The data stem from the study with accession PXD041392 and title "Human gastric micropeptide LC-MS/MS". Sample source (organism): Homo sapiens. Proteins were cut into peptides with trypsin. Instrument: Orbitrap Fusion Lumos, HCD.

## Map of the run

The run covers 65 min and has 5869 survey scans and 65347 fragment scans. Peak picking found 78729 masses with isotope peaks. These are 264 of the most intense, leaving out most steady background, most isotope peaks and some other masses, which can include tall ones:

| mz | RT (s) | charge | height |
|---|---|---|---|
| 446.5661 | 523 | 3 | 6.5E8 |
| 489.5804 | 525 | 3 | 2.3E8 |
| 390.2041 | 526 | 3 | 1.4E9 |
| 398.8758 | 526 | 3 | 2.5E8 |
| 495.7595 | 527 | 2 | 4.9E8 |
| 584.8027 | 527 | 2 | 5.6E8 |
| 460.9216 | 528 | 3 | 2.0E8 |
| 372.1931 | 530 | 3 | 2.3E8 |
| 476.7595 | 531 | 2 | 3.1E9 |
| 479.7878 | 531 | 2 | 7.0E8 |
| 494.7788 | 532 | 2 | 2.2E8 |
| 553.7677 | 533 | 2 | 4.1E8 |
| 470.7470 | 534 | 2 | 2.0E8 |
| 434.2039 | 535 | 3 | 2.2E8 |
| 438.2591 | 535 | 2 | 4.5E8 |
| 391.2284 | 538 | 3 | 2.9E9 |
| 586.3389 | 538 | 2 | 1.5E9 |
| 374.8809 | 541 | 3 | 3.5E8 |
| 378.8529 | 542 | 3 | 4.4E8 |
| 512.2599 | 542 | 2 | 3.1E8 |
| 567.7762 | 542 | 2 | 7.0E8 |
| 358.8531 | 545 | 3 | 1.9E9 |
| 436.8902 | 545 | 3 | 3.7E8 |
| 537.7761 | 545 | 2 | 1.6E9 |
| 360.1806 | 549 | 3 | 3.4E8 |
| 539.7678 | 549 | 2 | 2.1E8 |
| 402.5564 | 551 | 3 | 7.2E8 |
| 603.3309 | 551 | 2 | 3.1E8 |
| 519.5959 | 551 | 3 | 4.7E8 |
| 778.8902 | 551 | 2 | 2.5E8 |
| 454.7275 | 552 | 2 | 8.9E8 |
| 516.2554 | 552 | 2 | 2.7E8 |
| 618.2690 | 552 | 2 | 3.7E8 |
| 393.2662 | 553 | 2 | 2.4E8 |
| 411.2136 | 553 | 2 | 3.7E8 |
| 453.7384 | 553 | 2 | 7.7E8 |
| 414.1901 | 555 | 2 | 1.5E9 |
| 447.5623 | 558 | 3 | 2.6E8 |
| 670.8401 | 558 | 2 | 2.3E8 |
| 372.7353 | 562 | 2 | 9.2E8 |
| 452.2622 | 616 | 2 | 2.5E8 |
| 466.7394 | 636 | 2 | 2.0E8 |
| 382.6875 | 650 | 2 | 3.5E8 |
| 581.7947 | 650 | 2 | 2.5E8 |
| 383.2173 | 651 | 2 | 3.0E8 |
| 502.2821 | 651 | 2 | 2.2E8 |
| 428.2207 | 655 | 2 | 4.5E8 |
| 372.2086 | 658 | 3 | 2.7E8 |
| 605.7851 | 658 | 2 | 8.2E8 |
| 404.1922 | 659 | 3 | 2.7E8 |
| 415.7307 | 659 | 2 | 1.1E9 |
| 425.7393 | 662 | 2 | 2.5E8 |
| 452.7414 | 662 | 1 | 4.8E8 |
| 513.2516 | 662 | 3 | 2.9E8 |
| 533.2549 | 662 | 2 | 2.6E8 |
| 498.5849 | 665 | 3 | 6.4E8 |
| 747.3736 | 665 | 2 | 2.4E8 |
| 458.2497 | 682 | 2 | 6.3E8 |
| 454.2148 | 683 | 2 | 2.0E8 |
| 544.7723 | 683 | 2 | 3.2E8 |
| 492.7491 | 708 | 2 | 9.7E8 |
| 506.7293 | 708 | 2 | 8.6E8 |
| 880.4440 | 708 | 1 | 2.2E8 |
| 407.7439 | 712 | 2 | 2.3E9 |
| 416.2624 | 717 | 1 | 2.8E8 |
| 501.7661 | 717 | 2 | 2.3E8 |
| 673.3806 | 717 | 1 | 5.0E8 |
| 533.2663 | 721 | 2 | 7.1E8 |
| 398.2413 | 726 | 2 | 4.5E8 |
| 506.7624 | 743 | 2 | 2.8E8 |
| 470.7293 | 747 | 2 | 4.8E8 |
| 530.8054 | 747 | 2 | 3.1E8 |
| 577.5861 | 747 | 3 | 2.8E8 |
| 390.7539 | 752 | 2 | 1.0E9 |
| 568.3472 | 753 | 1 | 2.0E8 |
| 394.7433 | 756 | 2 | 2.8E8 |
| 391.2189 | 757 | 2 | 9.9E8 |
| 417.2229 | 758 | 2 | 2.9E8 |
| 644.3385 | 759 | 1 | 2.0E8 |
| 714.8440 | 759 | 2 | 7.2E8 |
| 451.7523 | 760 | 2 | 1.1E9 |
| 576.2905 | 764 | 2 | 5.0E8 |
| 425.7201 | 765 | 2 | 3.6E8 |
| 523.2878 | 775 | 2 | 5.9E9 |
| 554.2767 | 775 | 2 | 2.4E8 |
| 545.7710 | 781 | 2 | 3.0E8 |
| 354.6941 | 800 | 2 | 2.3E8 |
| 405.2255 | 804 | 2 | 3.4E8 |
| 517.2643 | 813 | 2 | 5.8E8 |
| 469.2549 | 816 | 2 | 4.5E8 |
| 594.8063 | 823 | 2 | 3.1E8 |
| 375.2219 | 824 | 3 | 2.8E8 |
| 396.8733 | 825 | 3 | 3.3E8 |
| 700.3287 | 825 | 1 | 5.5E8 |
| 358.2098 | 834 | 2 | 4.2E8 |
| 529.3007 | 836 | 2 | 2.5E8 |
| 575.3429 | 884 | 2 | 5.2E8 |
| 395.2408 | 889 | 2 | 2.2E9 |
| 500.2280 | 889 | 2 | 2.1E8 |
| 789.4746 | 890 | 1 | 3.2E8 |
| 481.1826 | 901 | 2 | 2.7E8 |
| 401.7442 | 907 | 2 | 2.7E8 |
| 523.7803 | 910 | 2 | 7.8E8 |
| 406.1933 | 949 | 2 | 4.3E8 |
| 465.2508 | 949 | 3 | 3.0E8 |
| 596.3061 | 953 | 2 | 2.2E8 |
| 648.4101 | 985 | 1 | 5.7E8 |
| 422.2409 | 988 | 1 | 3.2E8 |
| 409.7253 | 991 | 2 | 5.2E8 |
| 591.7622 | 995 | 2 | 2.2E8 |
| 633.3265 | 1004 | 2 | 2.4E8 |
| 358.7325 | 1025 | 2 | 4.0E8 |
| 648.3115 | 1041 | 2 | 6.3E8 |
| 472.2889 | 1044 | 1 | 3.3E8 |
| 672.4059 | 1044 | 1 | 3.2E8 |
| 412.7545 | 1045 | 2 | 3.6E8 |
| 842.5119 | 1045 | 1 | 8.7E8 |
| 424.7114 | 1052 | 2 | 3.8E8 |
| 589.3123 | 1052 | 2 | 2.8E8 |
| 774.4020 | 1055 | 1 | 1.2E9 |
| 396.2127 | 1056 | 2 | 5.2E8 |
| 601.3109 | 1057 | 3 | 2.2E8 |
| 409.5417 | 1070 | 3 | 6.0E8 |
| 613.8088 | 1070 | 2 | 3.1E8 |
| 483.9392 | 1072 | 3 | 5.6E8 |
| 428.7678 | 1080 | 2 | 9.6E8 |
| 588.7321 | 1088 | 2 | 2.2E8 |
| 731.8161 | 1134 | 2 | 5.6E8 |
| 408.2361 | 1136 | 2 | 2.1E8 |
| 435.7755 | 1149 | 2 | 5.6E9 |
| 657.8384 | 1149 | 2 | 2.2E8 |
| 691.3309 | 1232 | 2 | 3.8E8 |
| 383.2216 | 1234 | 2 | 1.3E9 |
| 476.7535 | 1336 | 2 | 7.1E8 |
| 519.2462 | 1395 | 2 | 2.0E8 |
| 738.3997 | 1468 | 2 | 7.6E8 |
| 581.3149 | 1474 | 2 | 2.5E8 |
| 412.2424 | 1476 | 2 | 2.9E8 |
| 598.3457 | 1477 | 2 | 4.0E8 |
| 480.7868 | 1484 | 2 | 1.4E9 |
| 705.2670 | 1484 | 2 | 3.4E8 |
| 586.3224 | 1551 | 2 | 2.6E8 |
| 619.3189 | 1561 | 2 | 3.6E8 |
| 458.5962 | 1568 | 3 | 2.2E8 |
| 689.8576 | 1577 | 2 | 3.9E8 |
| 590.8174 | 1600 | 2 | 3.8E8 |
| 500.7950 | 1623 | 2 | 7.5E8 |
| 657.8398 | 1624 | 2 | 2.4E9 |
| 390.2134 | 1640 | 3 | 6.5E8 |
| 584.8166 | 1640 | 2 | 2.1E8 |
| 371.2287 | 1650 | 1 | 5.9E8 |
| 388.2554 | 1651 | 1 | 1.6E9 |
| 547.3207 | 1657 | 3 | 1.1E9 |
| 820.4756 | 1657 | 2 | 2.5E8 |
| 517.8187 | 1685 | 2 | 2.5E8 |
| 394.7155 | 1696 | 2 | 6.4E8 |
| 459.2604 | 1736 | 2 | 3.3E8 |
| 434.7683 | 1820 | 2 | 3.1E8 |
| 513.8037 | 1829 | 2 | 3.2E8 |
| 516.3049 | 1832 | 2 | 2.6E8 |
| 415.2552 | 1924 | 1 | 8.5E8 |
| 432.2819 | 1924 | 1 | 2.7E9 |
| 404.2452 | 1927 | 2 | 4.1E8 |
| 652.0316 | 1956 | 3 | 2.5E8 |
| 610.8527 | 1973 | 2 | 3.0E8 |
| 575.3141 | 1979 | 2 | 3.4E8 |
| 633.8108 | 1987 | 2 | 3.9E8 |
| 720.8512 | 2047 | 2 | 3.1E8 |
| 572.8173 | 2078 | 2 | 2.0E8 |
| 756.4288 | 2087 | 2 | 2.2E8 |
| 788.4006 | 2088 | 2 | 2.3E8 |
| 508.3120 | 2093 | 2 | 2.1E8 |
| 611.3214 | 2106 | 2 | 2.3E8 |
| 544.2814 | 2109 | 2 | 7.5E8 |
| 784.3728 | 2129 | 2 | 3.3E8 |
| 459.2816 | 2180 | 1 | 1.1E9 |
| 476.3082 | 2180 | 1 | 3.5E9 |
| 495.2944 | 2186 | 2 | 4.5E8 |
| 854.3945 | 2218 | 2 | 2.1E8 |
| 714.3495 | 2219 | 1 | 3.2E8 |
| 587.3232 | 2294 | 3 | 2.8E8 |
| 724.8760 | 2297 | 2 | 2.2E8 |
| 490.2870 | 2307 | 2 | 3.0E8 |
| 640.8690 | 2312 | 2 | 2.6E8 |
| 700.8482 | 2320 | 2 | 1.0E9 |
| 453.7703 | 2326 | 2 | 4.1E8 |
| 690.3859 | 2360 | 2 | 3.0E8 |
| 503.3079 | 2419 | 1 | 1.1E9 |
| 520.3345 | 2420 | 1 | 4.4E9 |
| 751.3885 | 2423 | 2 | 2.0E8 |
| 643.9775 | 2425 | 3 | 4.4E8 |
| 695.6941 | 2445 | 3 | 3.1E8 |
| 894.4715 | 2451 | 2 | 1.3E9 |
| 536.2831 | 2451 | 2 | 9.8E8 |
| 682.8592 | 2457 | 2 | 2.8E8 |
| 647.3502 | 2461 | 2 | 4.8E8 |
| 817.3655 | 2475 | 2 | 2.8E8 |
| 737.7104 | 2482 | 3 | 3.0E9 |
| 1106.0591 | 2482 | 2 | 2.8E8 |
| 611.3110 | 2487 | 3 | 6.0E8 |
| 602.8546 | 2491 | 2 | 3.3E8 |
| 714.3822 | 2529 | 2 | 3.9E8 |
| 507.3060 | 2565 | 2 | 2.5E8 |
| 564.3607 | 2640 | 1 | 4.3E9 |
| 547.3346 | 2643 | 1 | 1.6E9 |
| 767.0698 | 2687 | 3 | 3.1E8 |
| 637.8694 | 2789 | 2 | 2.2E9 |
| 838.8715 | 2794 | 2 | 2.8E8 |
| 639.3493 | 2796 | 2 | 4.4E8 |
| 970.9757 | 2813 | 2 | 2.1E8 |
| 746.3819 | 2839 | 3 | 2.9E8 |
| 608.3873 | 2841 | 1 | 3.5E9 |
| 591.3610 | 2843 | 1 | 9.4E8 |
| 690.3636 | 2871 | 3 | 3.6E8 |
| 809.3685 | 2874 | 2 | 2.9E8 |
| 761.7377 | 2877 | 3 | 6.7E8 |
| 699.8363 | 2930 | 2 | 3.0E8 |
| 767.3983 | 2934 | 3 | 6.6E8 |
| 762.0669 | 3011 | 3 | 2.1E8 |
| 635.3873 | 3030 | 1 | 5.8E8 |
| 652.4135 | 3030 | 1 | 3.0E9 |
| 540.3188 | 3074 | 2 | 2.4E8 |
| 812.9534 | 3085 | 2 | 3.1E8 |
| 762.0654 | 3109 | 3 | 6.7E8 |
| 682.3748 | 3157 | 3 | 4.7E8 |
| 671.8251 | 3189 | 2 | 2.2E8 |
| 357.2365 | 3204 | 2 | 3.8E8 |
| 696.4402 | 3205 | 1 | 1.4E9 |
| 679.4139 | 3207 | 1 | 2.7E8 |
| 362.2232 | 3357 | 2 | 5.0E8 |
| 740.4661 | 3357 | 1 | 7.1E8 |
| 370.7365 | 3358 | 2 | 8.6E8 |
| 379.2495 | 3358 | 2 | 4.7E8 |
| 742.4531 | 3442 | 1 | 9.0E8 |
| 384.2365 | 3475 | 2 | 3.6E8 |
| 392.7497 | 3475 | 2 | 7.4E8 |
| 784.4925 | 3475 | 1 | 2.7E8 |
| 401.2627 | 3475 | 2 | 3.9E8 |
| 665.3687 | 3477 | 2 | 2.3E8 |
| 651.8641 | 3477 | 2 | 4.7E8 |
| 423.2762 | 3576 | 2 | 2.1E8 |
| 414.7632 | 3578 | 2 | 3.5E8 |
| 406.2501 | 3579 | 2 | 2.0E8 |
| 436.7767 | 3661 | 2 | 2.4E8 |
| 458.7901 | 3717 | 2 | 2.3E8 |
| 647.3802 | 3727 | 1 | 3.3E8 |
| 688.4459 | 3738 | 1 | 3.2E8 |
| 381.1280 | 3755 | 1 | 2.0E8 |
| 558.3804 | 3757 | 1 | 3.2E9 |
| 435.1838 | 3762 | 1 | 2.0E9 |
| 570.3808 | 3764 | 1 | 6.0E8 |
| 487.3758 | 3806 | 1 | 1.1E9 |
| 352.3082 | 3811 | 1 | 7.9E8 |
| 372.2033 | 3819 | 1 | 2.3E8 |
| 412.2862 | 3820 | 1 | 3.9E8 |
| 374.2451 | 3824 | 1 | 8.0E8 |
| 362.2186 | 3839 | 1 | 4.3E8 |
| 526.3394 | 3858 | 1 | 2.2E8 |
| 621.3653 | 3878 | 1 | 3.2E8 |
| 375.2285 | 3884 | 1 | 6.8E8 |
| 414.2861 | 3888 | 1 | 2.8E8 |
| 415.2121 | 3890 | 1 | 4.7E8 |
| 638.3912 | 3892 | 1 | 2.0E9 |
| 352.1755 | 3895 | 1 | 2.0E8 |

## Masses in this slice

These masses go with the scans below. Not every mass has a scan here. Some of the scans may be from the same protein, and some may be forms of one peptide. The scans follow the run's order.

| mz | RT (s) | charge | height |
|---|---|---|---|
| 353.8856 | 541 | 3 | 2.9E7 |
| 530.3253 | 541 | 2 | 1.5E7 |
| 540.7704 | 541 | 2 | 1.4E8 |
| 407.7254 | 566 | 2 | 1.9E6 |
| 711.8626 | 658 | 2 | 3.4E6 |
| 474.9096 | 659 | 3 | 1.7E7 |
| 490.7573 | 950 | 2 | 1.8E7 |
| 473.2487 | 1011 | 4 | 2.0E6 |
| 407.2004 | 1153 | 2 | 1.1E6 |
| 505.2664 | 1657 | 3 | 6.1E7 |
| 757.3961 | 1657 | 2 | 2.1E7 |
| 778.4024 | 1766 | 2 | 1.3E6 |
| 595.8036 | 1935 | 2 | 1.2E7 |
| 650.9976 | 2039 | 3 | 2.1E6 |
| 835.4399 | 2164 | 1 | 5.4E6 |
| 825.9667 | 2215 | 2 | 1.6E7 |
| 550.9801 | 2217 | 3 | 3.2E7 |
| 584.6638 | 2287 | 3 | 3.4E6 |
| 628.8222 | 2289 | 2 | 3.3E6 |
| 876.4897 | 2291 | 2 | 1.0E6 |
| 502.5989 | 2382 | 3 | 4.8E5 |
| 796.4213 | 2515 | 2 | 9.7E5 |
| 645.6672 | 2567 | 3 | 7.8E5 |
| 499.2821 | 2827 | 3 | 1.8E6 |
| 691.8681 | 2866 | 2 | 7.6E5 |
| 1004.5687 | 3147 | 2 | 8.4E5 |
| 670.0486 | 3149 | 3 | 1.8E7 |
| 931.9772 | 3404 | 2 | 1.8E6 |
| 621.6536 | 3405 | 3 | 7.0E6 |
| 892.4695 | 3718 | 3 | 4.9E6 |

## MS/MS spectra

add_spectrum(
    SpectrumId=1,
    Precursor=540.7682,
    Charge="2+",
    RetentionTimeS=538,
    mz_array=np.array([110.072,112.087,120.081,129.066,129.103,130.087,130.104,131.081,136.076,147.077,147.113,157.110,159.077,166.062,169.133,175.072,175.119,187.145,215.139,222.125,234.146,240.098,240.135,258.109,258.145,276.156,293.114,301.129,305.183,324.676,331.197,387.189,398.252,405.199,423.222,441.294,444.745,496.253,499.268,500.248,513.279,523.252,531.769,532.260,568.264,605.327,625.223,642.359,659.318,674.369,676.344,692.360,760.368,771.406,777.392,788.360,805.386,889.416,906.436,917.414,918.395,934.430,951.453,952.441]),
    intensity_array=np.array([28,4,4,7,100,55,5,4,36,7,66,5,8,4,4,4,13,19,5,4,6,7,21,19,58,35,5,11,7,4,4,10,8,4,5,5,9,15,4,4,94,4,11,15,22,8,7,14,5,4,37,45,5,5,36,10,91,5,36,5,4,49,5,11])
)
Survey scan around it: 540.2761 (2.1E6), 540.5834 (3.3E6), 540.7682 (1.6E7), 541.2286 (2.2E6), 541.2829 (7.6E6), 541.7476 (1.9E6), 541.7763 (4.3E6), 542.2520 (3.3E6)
Ions assigned: imm(R-NH3) = 112.09 | y1-H2O = 129.10 | y1-NH3 = 130.09 | imm(Y) = 136.08 | y1 = 147.11 | y2-H2O = 258.15 | y2 = 276.16 | internal YE = 293.11 | y3-H2O = 387.19 | b3 = 398.25 | y3 = 405.20 | b4-NH3 = 496.25 | b4 = 513.28 | p-H2O²⁺ = 531.77 | p-NH3²⁺ = 532.26 | y4 = 568.26 | b5-NH3 = 659.32 | b5 = 676.34 | a6 = 777.39 | b6-NH3 = 788.36 | b6 = 805.39 | a7 = 906.44 | b7 = 934.43
What it could be:
1. RLQDYEEK (0.99)
Source protein: Ezrin (EZR, P15311)

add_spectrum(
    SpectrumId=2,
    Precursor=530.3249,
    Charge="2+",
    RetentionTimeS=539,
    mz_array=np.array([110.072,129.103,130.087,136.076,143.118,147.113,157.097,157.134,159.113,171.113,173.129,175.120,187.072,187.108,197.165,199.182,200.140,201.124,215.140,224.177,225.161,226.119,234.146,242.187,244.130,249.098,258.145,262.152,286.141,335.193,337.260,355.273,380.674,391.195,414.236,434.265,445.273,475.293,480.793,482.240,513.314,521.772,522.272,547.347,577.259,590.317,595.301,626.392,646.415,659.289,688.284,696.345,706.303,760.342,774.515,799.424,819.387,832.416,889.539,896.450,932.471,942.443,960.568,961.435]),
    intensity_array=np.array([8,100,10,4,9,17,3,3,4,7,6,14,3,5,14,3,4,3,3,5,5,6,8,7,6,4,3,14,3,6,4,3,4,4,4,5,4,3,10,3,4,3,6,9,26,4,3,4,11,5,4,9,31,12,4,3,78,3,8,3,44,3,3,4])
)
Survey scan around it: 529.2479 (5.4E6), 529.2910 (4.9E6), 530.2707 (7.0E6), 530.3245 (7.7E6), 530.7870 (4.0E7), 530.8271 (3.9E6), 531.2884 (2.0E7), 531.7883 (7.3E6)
Ions assigned: y1-H2O = 129.10 | y1-NH3 = 130.09 | a2 = 143.12 | y1 = 147.11 | b2 = 171.11 | y2 = 234.15 | a3 = 258.15 | b3 = 286.14 | y3 = 335.19 | b4 = 414.24 | y4 = 434.27 | y8²⁺ = 445.27 | y9²⁺ = 480.79 | y5 = 547.35 | b6 = 626.39 | y6 = 646.42 | y7 = 774.52 | y8 = 889.54 | y9 = 960.57
What it could be:
1. VADKVIVTSK (0.99)
Source protein: Endoplasmin (HSP90B1, P14625)

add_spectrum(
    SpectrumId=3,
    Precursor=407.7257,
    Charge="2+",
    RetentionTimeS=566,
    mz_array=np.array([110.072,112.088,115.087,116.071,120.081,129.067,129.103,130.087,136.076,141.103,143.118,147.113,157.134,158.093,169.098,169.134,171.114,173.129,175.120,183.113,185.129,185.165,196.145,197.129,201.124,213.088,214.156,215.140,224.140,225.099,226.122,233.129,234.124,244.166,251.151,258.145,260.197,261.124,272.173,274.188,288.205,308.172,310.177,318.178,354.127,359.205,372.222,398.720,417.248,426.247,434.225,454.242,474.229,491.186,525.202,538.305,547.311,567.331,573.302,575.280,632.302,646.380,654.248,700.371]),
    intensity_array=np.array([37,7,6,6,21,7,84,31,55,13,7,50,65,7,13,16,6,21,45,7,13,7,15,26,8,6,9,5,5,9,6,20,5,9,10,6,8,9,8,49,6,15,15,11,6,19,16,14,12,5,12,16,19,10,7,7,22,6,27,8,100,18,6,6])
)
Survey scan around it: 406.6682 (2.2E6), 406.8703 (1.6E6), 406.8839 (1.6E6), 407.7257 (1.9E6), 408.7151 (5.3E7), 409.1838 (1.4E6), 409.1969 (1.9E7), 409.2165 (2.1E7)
Ions assigned: imm(R-NH3) = 112.09 | y1-NH3 = 158.09 | y1 = 175.12 | a2 = 214.16 | b2-H2O = 224.14 | y2 = 272.17 | y3 = 359.21 | p-H2O²⁺ = 398.72 | y4 = 474.23 | y5 = 573.30
What it could be:
1. QIVDSPR (0.90)
Source protein: Membrane-associated guanylate kinase, WW and PDZ domain-containing protein 1 (MAGI1, Q96QZ7)

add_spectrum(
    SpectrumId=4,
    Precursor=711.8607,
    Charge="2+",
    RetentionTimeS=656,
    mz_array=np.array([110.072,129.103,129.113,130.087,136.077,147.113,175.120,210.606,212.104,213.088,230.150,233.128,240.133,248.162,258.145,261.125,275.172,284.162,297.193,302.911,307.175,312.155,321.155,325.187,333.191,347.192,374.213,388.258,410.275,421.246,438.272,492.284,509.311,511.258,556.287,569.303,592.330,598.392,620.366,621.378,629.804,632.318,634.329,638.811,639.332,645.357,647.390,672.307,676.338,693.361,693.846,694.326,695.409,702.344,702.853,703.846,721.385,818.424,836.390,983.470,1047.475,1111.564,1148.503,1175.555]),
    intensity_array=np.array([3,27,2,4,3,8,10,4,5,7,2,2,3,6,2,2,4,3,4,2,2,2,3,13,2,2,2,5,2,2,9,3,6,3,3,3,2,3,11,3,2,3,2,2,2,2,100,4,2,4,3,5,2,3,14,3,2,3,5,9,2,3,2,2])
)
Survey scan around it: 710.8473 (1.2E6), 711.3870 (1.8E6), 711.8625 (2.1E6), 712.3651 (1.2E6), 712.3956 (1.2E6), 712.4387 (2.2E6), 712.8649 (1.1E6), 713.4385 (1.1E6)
Ions assigned: y1-H2O = 129.10 | y1-NH3 = 130.09 | y1 = 147.11 | b2 = 213.09 | y2-H2O = 230.15 | y2 = 248.16 | a3 = 284.16 | b3 = 312.16 | y9²⁺ = 556.29 | b5-H2O = 569.30 | y5 = 592.33 | b11-H2O²⁺ = 629.80 | y11²⁺ = 634.33 | b11²⁺ = 638.81 | b6 = 702.34 | p-H2O²⁺ = 702.85 | y6 = 721.39 | y7 = 836.39 | y8 = 983.47 | b9 = 1047.48 | y9 = 1111.56 | b10 = 1175.56
What it could be:
1. [Delta:H(2)C(2)]-EGVKFDESEKTK (0.85)
Source protein: Endoplasmin (HSP90B1, P14625)

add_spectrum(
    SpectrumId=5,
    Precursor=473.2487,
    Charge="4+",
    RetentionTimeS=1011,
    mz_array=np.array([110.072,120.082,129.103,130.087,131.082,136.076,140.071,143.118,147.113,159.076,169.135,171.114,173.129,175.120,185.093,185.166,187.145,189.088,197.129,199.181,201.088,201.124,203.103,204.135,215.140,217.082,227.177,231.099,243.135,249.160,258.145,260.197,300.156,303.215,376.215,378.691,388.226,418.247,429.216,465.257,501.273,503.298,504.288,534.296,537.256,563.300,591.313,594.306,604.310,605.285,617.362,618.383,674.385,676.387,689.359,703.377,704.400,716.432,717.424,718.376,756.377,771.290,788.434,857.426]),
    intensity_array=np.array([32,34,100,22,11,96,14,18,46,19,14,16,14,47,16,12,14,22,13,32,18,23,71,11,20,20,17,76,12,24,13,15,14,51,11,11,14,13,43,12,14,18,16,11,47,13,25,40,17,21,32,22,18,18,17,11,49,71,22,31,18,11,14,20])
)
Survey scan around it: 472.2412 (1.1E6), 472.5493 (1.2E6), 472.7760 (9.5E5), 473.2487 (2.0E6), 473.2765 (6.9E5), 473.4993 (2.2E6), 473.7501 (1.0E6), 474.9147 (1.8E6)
Ions assigned: imm(H) = 110.07 | imm(Y) = 136.08 | a2 = 143.12 | b2 = 171.11 | y1 = 175.12 | y2 = 303.22 | y7²⁺ = 378.69 | y3 = 418.25 | y8²⁺ = 429.22 | internal LKYE = 534.30 | y10²⁺ = 537.26 | b5 = 591.31 | b6 = 704.40 | y7 = 756.38 | y8 = 857.43
What it could be:
1. GLKYELISETGGSHDKR (0.99)
Source protein: Interleukin enhancer-binding factor 3 (ILF3, Q12906) (or a close relative)

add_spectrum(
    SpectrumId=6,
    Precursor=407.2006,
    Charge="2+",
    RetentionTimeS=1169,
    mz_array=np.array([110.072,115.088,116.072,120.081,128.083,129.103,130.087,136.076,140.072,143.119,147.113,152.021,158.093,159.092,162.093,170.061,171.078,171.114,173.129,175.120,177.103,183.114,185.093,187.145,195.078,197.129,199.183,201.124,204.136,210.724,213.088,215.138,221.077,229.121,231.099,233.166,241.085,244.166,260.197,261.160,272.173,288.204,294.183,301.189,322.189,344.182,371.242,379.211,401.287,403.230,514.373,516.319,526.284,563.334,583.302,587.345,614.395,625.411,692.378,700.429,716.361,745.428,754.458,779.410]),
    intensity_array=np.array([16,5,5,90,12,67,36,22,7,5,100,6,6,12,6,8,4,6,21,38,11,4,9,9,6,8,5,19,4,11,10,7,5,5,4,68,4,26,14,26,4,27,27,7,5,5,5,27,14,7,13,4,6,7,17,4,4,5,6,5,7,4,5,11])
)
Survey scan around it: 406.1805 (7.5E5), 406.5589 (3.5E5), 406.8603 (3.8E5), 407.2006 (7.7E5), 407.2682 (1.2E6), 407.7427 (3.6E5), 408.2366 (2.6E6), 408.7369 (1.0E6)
Ions assigned: imm(F) = 120.08 | y1-NH3 = 158.09 | y1 = 175.12 | b2-H2O = 213.09 | b2 = 231.10 | y2 = 322.19 | y3 = 379.21 | y4 = 526.28 | y5 = 583.30
What it could be:
1. ETGFGFR (0.80)
Source protein: Membrane-associated guanylate kinase, WW and PDZ domain-containing protein 1 (MAGI1, Q96QZ7), if the peptide is right

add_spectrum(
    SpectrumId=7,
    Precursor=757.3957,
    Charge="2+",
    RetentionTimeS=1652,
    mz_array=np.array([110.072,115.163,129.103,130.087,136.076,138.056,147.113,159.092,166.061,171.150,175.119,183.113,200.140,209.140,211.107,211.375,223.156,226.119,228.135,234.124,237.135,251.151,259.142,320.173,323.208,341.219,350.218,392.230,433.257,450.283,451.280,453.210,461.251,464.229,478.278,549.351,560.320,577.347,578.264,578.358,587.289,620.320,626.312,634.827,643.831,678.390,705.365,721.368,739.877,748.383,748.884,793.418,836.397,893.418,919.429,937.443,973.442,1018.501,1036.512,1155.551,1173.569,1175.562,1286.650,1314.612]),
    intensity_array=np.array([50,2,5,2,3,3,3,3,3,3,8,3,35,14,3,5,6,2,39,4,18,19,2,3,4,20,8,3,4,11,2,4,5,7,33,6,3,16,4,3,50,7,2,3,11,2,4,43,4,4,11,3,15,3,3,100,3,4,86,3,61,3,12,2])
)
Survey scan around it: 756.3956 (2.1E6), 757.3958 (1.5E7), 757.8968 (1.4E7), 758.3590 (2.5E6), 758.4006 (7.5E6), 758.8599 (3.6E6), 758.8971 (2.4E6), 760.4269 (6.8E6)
Ions assigned: imm(H) = 110.07 | y1 = 175.12 | a2 = 200.14 | internal HV-CO = 209.14 | b2-NH3 = 211.11 | internal LH-CO = 223.16 | b2 = 228.14 | internal HV = 237.14 | internal LH = 251.15 | y2-NH3 = 259.14 | b3-H2O = 323.21 | b3 = 341.22 | internal LHV = 350.22 | a4 = 450.28 | internal HVTD = 453.21 | b4-NH3 = 461.25 | y4 = 464.23 | b4 = 478.28 | a5 = 549.35 | b5-NH3 = 560.32 | b5 = 577.35 | y11²⁺ = 587.29 | y6 = 620.32 | y12-H2O²⁺ = 634.83 | y12²⁺ = 643.83 | b6 = 678.39 | y7 = 721.37 | p-H2O²⁺ = 748.38 | p-NH3²⁺ = 748.88 | b7 = 793.42 | y8 = 836.40 | y9-H2O = 919.43 | y9 = 937.44 | y10-H2O = 1018.50 | y10 = 1036.51 | y11-H2O = 1155.55 | y11 = 1173.57 | y12 = 1286.65
What it could be:
1. NLLHVTDTGVGMTR (0.99)
Source protein: Endoplasmin (HSP90B1, P14625)

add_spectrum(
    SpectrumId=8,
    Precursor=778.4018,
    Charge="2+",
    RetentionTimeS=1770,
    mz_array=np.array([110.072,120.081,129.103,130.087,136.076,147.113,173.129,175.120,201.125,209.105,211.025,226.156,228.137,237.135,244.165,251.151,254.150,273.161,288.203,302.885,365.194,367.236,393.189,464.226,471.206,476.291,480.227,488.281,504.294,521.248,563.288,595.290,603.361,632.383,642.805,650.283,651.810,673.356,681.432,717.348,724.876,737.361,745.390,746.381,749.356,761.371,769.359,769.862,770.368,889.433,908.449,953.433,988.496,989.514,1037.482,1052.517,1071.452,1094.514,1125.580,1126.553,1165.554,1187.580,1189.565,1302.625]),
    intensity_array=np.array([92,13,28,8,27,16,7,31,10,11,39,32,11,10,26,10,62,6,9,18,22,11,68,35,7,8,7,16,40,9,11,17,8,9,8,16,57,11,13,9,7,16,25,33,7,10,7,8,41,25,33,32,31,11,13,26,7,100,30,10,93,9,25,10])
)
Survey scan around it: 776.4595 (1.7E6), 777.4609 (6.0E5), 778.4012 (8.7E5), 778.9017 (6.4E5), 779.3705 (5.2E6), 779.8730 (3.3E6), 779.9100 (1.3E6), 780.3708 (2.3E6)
Ions assigned: imm(H) = 110.07 | y1 = 175.12 | a2 = 226.16 | b2 = 254.15 | b3 = 367.24 | y4 = 480.23 | b4 = 504.29 | y11-CH4SO²⁺ = 563.29 | y11²⁺ = 595.29 | b5 = 603.36 | y7 = 737.36 | y9 = 953.43 | y10 = 1052.52 | y11 = 1189.57
What it could be:
1. [Delta:H(2)C(2)]-NLLHVTDTGVGM[Oxidation]TR (0.80)
Source protein: Endoplasmin (HSP90B1, P14625), if the peptide is right

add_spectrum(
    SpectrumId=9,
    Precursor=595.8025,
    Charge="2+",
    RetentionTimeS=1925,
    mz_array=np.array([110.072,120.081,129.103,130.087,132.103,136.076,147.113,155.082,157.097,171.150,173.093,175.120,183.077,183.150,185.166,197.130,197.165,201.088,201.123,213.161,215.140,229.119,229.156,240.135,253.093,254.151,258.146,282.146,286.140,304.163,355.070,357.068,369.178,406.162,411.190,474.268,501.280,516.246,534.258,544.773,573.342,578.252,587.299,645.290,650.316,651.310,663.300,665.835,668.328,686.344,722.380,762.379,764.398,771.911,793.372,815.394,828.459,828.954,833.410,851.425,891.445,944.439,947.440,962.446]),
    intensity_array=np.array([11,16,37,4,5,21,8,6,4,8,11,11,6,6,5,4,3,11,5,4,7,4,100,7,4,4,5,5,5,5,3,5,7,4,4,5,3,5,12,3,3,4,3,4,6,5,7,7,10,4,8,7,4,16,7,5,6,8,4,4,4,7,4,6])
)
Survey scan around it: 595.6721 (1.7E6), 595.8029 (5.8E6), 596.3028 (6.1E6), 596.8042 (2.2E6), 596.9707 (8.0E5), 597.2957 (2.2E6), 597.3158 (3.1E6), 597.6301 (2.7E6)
Ions assigned: imm(F) = 120.08 | y1 = 132.10 | a2 = 173.09 | b2-H2O = 183.08 | b2 = 201.09 | y2 = 229.16 | b3-H2O = 282.15 | internal EFE = 406.16 | b4-H2O = 411.19 | internal EKEF = 534.26 | b6-H2O = 668.33 | b6 = 686.34 | b7-H2O = 815.39 | b7 = 833.41 | y7 = 891.45 | b8-H2O = 944.44 | b8 = 962.45
What it could be:
1. EAVEKEFEPL (0.99)
Source protein: Endoplasmin (HSP90B1, P14625) (or a close relative)

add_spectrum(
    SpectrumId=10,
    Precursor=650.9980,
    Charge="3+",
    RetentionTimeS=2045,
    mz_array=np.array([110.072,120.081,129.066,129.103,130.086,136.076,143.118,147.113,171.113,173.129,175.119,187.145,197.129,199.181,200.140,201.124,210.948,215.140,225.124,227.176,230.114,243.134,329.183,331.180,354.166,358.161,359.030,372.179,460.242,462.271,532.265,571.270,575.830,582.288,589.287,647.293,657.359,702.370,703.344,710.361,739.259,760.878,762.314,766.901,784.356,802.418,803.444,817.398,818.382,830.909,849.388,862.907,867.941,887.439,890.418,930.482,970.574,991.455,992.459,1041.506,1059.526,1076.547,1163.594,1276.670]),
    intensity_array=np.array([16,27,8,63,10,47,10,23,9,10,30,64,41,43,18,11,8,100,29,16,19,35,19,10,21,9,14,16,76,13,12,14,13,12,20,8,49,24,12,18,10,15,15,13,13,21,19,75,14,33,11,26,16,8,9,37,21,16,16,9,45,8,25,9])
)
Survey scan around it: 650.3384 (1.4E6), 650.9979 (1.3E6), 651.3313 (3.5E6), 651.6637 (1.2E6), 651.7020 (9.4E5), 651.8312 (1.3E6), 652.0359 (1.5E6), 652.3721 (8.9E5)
Ions assigned: y1 = 175.12 | a2 = 199.18 | b2 = 227.18 | y4 = 462.27 | y13²⁺ = 760.88 | y15-CH4SO²⁺ = 830.91 | y15²⁺ = 862.91 | y9-NH3 = 1059.53 | y10 = 1163.59 | y11 = 1276.67
What it could be:
1. ILGM[Oxidation]DELSEEDKLTVSR (0.90)
Source protein: ATP synthase F(1) complex subunit beta, mitochondrial (ATP5F1B, P06576)

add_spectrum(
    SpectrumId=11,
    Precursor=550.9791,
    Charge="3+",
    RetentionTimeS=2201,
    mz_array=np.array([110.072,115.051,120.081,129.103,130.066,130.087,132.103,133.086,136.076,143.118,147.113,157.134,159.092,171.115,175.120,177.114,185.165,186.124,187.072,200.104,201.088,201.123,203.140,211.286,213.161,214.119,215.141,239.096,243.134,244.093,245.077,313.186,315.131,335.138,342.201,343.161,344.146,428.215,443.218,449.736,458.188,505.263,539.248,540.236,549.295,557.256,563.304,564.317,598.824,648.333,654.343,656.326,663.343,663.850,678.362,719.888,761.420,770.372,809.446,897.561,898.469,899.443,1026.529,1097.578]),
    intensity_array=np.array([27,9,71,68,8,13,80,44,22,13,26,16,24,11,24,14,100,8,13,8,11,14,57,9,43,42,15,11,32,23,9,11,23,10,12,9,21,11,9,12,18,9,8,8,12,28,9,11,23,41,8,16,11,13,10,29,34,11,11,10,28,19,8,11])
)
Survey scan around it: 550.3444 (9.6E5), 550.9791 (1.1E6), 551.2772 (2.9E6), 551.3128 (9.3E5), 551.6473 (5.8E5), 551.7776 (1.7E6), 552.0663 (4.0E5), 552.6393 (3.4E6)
Ions assigned: imm(H) = 110.07 | y1 = 175.12 | a2 = 185.17 | b2 = 213.16 | internal VLE = 342.20 | internal EVAQ = 428.22 | y8²⁺ = 449.74 | y9-NH3²⁺ = 505.26 | y10²⁺ = 549.30 | y11²⁺ = 598.82 | y6 = 648.33 | y12-H2O²⁺ = 654.34 | y12²⁺ = 663.34 | y12²⁺ isotope = 663.85 | y13²⁺ = 719.89 | y7 = 761.42 | y8 = 898.47 | y9 = 1026.53 | y10 = 1097.58
What it could be:
1. LVLEVAQHLGESTVR (0.99)
Source protein: ATP synthase F(1) complex subunit beta, mitochondrial (ATP5F1B, P06576)

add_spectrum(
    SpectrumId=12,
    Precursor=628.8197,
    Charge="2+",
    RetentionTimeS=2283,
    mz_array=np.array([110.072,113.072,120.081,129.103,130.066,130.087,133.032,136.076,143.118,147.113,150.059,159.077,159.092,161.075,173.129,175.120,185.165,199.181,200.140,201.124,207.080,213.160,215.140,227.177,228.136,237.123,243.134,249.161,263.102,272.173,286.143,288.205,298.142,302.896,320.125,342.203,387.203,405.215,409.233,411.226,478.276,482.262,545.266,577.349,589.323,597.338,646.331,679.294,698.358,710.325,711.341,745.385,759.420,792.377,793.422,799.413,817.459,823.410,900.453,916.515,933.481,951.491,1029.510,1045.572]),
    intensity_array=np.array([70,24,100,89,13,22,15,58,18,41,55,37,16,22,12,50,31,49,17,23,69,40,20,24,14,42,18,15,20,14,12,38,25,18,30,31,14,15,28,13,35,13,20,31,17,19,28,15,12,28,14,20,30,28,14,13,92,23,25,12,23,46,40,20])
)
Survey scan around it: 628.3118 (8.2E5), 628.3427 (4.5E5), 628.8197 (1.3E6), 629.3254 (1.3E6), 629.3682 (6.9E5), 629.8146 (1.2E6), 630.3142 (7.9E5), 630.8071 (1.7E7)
Compared with scan 7, this peptide measures about 257.15 Da lighter. Recurring here: that scan's b2, b4, b5 and b7. Shifted by that mass: scan 7's y4 to 207.08 (y2 here), y12 to 1029.51 (y10 here).
Ions assigned: imm(H) = 110.07 | y1 = 150.06 | a2 = 200.14 | y2 = 207.08 | b2 = 228.14 | b4 = 478.28 | b5 = 577.35 | b7 = 793.42 | b9-H2O = 933.48 | b9 = 951.49 | y10 = 1029.51
What it could be:
1. NLLHVTDTGVGM (0.99)
Source protein: Endoplasmin (HSP90B1, P14625)

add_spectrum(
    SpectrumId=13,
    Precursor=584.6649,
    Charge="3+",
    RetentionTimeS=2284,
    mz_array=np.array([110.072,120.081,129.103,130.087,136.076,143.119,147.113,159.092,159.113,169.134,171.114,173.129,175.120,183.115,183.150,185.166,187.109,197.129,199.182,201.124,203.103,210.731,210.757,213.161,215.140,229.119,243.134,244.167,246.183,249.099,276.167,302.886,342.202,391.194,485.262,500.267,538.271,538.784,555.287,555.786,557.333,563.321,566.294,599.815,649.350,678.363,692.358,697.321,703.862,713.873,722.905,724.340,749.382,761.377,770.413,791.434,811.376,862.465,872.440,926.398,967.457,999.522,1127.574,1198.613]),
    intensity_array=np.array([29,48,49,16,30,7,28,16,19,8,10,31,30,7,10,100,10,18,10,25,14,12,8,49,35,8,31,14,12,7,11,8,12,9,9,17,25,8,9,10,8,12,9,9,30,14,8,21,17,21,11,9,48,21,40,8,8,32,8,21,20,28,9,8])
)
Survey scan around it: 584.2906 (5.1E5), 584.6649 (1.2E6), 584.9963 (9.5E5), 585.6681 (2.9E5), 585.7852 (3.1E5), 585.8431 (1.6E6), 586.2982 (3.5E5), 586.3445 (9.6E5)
Compared with scan 11, this peptide measures about 101.06 Da heavier. The peaks in common include that scan's b2. Moved by the same mass, divided by the ion's charge: scan 11's y6 to 749.38 (y7 here), y7 to 862.47 (y8 here), y8 to 999.52 (y9 here), y8²⁺ to 500.27 (y9²⁺ here), y9 to 1127.57 (y10 here).
Ions assigned: imm(H) = 110.07 | a2 = 185.17 | b2 = 213.16 | y2 = 276.17 | internal VLE = 342.20 | y9²⁺ = 500.27 | y10-H2O²⁺ = 555.29 | y10-NH3²⁺ = 555.79 | y5 = 563.32 | y11²⁺ = 599.82 | y12²⁺ = 649.35 | y6 = 692.36 | y13²⁺ = 713.87 | y7 = 749.38 | y14²⁺ = 770.41 | y8 = 862.47 | y9 = 999.52 | y10 = 1127.57 | y11 = 1198.61
What it could be:
1. LVLEVAQHLGESTVRT (0.99)
Source protein: ATP synthase F(1) complex subunit beta, mitochondrial (ATP5F1B, P06576)

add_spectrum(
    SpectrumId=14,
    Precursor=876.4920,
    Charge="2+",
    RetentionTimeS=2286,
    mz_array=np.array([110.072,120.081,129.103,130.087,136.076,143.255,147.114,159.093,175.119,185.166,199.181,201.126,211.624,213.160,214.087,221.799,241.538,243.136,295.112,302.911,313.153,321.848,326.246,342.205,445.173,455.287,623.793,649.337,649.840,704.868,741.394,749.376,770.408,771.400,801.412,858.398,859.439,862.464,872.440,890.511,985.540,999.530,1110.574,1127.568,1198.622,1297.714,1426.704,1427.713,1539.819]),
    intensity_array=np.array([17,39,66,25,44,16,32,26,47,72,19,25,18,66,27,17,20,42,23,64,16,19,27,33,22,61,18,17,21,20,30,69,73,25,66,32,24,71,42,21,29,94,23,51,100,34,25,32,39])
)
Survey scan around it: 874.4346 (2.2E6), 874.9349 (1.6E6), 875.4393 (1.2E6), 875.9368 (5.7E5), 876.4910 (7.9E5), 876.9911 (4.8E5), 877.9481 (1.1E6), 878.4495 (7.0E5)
The same neutral mass as scan 13, in a different charge state and at about the same time. Shared peaks include scan 13's b2, y7, y8, y9, y10, y11, y12²⁺ and y14²⁺.
Ions assigned: imm(H) = 110.07 | a2 = 185.17 | internal TV = 201.13 | b2 = 213.16 | internal LE = 243.14 | b3 = 326.25 | internal VLE = 342.21 | b4 = 455.29 | y12²⁺ = 649.34 | y12²⁺ isotope = 649.84 | y13-H2O²⁺ = 704.87 | y7 = 749.38 | y14²⁺ = 770.41 | y8 = 862.46 | b8 = 890.51 | y9 = 999.53 | y10-NH3 = 1110.57 | y10 = 1127.57 | y11 = 1198.62 | y13 = 1426.70 | y13 isotope = 1427.71 | y14 = 1539.82
What it could be:
1. LVLEVAQHLGESTVRT (0.99)
Source protein: ATP synthase F(1) complex subunit beta, mitochondrial (ATP5F1B, P06576)

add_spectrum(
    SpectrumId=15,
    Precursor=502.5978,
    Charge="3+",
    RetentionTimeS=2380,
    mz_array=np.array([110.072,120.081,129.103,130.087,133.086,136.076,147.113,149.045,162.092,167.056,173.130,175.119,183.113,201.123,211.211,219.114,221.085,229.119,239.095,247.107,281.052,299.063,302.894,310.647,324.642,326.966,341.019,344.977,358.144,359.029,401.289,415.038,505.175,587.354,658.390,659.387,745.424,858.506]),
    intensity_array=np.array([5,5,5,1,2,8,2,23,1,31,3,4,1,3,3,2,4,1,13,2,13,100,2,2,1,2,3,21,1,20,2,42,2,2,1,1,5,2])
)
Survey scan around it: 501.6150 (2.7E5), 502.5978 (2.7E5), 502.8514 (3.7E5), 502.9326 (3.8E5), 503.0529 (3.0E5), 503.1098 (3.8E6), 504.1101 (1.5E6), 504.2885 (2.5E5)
Ions assigned: imm(H) = 110.07 | imm(Y) = 136.08 | a1 = 162.09 | y1 = 175.12 | a2 = 219.11 | b2 = 247.11 | b5²⁺ = 324.64 | y3 = 401.29 | y5 = 587.35 | y6 = 658.39 | y7 = 745.42 | y8 = 858.51
What it could be:
1. [Delta:H(2)C(2)]-YGYTHLSAGELLR (0.35)
Source protein: UMP-CMP kinase (CMPK1, P30085), if the peptide is right

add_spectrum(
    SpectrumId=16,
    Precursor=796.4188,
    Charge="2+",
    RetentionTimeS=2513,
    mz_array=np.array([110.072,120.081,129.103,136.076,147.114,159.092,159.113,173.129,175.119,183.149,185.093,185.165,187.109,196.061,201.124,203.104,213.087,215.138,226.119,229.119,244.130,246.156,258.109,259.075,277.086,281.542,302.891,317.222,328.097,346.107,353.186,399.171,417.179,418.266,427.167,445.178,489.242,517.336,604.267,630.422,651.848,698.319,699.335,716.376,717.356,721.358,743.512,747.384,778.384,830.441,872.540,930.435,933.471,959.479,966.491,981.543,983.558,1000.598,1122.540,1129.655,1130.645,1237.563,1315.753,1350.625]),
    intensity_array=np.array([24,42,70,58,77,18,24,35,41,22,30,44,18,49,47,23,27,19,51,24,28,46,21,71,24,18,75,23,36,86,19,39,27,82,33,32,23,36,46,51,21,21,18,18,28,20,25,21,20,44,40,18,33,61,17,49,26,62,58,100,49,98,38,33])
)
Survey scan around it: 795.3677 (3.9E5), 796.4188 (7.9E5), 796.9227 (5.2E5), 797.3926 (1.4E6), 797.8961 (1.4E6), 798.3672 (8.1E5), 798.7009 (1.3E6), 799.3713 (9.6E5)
Ions assigned: y1-H2O = 129.10 | y1 = 147.11 | b2-CH4SO = 213.09 | b2-H2O = 259.08 | b2 = 277.09 | y3 = 317.22 | b3-H2O = 346.11 | y4 = 418.27 | b4-H2O = 445.18 | y5 = 517.34 | y6 = 630.42 | y7 = 743.51 | y8 = 872.54 | y9 = 1000.60 | y10 = 1129.66 | y12 = 1315.75
What it could be:
1. EM[Oxidation]SVEQEILVTGIK (0.99)
Source protein: ATP synthase F(1) complex subunit beta, mitochondrial (ATP5F1B, P06576)

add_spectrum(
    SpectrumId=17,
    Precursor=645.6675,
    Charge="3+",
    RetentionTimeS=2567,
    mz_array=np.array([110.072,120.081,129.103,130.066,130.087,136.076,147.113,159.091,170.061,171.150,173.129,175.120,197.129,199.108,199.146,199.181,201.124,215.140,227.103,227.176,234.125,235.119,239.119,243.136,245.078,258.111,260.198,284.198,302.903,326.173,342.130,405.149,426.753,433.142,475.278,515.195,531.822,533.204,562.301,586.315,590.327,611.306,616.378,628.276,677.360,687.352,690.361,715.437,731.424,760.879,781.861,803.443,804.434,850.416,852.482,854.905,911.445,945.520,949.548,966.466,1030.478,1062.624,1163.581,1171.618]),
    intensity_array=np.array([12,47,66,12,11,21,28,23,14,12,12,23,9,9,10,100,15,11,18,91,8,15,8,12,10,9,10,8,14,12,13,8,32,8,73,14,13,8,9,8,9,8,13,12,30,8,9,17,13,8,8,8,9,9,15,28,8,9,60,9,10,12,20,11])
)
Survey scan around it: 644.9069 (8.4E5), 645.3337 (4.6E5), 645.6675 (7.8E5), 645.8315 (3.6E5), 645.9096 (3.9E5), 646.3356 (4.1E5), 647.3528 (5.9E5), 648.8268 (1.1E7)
Compared with scan 10, the neutral mass is about 15.99 Da lighter. Shared peaks include that scan's b2, y1 and y13²⁺. Shifted by that mass, divided by the ion's charge: scan 10's y15²⁺ to 854.91.
Ions assigned: y1 = 175.12 | a2 = 199.18 | b2 = 227.18 | b3 = 284.20 | internal GMDE = 433.14 | y13²⁺ = 760.88 | y15²⁺ = 854.91 | y16²⁺ = 911.45
What it could be:
1. ILGMDELSEEDKLTVSR (0.75)
Source protein: ATP synthase F(1) complex subunit beta, mitochondrial (ATP5F1B, P06576), if the peptide is right

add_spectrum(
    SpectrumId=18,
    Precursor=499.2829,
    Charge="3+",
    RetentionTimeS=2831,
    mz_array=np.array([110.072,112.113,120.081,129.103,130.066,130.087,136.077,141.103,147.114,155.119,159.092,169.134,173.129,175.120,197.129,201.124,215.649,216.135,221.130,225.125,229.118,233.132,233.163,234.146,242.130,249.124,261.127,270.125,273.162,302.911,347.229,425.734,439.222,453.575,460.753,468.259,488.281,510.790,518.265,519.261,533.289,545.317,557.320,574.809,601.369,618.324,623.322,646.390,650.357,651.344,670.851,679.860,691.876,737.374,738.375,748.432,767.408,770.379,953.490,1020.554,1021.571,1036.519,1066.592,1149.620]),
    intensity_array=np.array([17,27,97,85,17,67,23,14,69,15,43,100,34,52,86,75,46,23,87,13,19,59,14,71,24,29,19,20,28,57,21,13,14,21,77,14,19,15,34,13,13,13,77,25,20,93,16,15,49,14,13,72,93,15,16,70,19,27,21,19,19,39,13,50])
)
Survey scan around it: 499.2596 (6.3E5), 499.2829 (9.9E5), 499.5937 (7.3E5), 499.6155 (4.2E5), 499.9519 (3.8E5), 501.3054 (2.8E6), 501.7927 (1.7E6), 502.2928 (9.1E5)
Ions assigned: a1 = 112.11 | y1-H2O = 129.10 | y1-NH3 = 130.09 | y1 = 147.11 | imm(W) = 159.09 | a2 = 169.13 | b2 = 197.13 | y2-H2O = 216.14 | y2 = 234.15 | y3 = 347.23 | b7²⁺ = 425.73 | internal VRPD = 468.26 | b9²⁺ = 510.79 | y5 = 533.29 | y10²⁺ = 557.32 | y11²⁺ = 650.36 | b9 = 1020.55 | b10 = 1149.62
What it could be:
1. [Delta:H(2)C(2)]-LGWVRPDLGELSK (0.50)
Source protein: NADH dehydrogenase [ubiquinone] 1 alpha subcomplex subunit 8 (NDUFA8, P51970), if the peptide is right

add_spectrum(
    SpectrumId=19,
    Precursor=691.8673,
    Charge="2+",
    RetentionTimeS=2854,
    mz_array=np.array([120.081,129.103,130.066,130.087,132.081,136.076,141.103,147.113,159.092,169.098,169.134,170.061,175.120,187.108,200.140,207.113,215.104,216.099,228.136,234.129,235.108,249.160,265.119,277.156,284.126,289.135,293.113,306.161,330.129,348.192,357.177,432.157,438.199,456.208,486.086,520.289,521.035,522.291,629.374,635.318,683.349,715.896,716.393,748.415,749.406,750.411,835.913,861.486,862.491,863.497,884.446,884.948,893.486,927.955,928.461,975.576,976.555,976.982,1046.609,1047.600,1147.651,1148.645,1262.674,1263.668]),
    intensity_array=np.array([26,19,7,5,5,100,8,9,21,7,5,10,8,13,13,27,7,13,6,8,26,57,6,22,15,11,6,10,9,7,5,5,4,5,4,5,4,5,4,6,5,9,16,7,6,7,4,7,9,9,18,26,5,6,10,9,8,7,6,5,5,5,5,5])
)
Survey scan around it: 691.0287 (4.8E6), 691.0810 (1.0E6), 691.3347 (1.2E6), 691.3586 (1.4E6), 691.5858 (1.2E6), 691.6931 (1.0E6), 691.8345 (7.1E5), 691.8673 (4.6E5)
Ions assigned: none made
What it could be: unknown

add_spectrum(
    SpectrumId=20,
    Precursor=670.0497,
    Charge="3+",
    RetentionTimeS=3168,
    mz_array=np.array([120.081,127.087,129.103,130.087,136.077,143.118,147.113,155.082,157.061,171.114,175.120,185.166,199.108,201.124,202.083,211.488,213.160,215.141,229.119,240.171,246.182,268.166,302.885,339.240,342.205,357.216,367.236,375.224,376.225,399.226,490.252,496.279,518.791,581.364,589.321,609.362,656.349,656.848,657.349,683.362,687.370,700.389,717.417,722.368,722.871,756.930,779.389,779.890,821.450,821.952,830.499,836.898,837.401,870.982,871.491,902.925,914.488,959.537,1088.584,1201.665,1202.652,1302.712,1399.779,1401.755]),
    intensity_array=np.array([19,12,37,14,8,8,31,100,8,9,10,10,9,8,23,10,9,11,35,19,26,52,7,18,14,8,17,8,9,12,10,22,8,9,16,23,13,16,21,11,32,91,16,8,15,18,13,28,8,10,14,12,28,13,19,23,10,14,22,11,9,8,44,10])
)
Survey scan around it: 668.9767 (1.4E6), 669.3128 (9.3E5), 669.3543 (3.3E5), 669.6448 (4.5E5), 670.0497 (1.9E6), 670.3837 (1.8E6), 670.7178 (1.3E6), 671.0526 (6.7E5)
Ions assigned: a2 = 127.09 | y1-H2O = 129.10 | y1-NH3 = 130.09 | internal GI-CO = 143.12 | y1 = 147.11 | b2 = 155.08 | internal GI = 171.11 | internal IV-CO = 185.17 | internal PT = 199.11 | internal VE-CO = 201.12 | internal IV = 213.16 | internal TL = 215.14 | internal VE = 229.12 | a3 = 240.17 | y2 = 246.18 | b3 = 268.17 | a4 = 339.24 | internal IVE = 342.21 | y3-H2O = 357.22 | b4 = 367.24 | y3 = 375.22 | internal GIVE = 399.23 | y4 = 490.25 | b5 = 496.28 | a6 = 581.36 | y5 = 589.32 | b6 = 609.36 | internal PTLEEL = 683.36 | y12²⁺ = 700.39 | y6 = 717.42 | y13²⁺ = 756.93 | y14²⁺ = 821.45 | y14²⁺ isotope = 821.95 | y7 = 830.50 | y15²⁺ = 870.98 | y15²⁺ isotope = 871.49 | y8 = 959.54 | y9 = 1088.58 | y10 = 1201.67 | y11 = 1302.71 | y12 = 1399.78
What it could be:
1. PGIVELPTLEELKVDEVK (0.99)
Source protein: NADH dehydrogenase [ubiquinone] 1 alpha subcomplex subunit 8 (NDUFA8, P51970)

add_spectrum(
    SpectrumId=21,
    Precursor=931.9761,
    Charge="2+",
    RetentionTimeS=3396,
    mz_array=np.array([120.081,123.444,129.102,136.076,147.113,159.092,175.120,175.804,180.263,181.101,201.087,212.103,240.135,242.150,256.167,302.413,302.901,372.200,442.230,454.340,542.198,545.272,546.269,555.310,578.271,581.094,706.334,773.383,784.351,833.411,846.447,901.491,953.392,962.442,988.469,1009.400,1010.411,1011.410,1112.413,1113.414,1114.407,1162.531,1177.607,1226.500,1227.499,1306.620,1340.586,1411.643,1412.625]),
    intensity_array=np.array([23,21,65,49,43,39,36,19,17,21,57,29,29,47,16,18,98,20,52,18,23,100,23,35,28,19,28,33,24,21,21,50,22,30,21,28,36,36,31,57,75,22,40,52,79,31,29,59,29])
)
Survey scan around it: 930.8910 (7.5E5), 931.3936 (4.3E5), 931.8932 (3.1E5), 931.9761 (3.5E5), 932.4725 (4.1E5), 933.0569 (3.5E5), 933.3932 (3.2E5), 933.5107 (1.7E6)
Relative to scan 9, the neutral mass is about 672.35 Da heavier. Shared peaks include scan 9's b2, b7 and b8. Moved by the same mass: that scan's y2 to 901.49 (y7 here).
Ions assigned: imm(F) = 120.08 | y1-H2O = 129.10 | y1 = 147.11 | imm(W) = 159.09 | b2 = 201.09 | y4 = 578.27 | y12-H2O²⁺ = 773.38 | b7 = 833.41 | y7 = 901.49 | b8 = 962.44 | y9 = 1177.61
What it could be:
1. EAVEKEFEPLLNWMK (0.90)
Source protein: Endoplasmin (HSP90B1, P14625)

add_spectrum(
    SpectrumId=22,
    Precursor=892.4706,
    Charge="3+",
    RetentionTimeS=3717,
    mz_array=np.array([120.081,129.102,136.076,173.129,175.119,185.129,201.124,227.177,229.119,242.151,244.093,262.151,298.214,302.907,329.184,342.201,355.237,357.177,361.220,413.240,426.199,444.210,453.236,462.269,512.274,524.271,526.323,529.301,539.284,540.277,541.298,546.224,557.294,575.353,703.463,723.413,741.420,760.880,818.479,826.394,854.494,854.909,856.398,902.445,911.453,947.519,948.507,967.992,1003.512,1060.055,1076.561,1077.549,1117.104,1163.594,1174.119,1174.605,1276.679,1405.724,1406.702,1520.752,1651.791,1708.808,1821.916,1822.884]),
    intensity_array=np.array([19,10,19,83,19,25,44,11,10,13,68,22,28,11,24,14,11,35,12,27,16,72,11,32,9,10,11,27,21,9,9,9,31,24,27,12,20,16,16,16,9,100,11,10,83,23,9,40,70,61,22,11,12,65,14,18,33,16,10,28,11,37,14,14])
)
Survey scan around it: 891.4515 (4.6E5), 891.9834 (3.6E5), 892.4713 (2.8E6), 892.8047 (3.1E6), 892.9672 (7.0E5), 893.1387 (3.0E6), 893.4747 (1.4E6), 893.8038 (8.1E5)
Against scan 10, the neutral mass is about 724.42 Da heavier. Shared peaks include that scan's y1, y4, y10, y11 and y13²⁺.
Ions assigned: a2 = 173.13 | y1 = 175.12 | internal IA = 185.13 | b2 = 201.12 | internal II = 227.18 | internal DI = 229.12 | internal LQ = 242.15 | internal QD = 244.09 | y2 = 262.15 | internal IIA = 298.21 | b3 = 329.18 | internal DII = 342.20 | internal AILG = 355.24 | internal LQD = 357.18 | y3 = 361.22 | internal DIIA = 413.24 | b4-H2O = 426.20 | b4 = 444.21 | y4 = 462.27 | a5 = 529.30 | b5-H2O = 539.28 | b5 = 557.29 | y5 = 575.35 | b7-H2O = 723.41 | b7 = 741.42 | y13²⁺ = 760.88 | y7 = 818.48 | y14²⁺ = 826.39 | b8 = 854.49 | y15²⁺ = 854.91 | y16-H2O²⁺ = 902.45 | y16²⁺ = 911.45 | y8 = 947.52 | y17²⁺ = 967.99 | y18²⁺ = 1003.51 | y19²⁺ = 1060.06 | y9 = 1076.56 | y10 = 1163.59 | y21²⁺ = 1174.12 | y11 = 1276.68 | y12 = 1405.72 | y13 = 1520.75 | y14 = 1651.79 | y15 = 1708.81 | y16 = 1821.92
What it could be:
1. SLQDIIAILGMDELSEEDKLTVSR (0.99)
Source protein: ATP synthase F(1) complex subunit beta, mitochondrial (ATP5F1B, P06576)

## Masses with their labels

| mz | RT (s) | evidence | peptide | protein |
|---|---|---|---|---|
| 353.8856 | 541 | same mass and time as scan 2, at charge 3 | VADKVIVTSK | HSP90B1 |
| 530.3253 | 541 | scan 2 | VADKVIVTSK | HSP90B1 |
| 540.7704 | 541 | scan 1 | RLQDYEEK | EZR |
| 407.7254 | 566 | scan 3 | QIVDSPR | MAGI1 |
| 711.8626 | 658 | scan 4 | [Delta:H(2)C(2)]-EGVKFDESEKTK | HSP90B1 |
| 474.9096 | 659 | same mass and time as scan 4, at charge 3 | [Delta:H(2)C(2)]-EGVKFDESEKTK | HSP90B1 |
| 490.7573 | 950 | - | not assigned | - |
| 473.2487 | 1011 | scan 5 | GLKYELISETGGSHDKR | ILF3 (or a close relative) |
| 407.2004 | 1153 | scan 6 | ETGFGFR (uncertain) | MAGI1, if the peptide is right |
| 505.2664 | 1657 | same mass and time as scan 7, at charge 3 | NLLHVTDTGVGMTR | HSP90B1 |
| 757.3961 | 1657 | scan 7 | NLLHVTDTGVGMTR | HSP90B1 |
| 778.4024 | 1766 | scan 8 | [Delta:H(2)C(2)]-NLLHVTDTGVGM[Oxidation]TR (uncertain) | HSP90B1, if the peptide is right |
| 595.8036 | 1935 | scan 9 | EAVEKEFEPL | HSP90B1 (or a close relative) |
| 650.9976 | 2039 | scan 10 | ILGM[Oxidation]DELSEEDKLTVSR | ATP5F1B |
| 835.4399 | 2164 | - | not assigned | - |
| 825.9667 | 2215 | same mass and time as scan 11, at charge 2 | LVLEVAQHLGESTVR | ATP5F1B |
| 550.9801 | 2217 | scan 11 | LVLEVAQHLGESTVR | ATP5F1B |
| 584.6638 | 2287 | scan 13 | LVLEVAQHLGESTVRT | ATP5F1B |
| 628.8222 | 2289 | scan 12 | NLLHVTDTGVGM | HSP90B1 |
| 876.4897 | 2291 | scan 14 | LVLEVAQHLGESTVRT | ATP5F1B |
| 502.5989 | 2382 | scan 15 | [Delta:H(2)C(2)]-YGYTHLSAGELLR (only a guess) | CMPK1, if the peptide is right |
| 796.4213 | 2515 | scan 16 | EM[Oxidation]SVEQEILVTGIK | ATP5F1B |
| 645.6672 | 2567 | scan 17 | ILGMDELSEEDKLTVSR (uncertain) | ATP5F1B, if the peptide is right |
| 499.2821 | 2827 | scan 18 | [Delta:H(2)C(2)]-LGWVRPDLGELSK (uncertain) | NDUFA8, if the peptide is right |
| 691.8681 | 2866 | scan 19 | not assigned | - |
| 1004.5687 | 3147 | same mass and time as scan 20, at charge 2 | PGIVELPTLEELKVDEVK | NDUFA8 |
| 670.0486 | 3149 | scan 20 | PGIVELPTLEELKVDEVK | NDUFA8 |
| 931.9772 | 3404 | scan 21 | EAVEKEFEPLLNWMK | HSP90B1 |
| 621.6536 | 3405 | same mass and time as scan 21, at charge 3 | EAVEKEFEPLLNWMK | HSP90B1 |
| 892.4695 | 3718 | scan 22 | SLQDIIAILGMDELSEEDKLTVSR | ATP5F1B |

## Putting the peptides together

- Scans 2, 4, 7, 9, 12 and 21: 6 peptides of Endoplasmin (HSP90B1, P14625). These scans cover residues 143-156, 205-214, 594-605 and 609-623 of its 803 residues. 1 of the peptides could also come from a close relative. Scan 8 may belong here too.
- Scans 10, 11, 13, 14, 16 and 22: 5 peptides of ATP synthase F(1) complex subunit beta, mitochondrial (ATP5F1B, P06576). These scans cover residues 95-110, 175-188 and 433-456 of its 529 residues. Scan 17 may belong here too.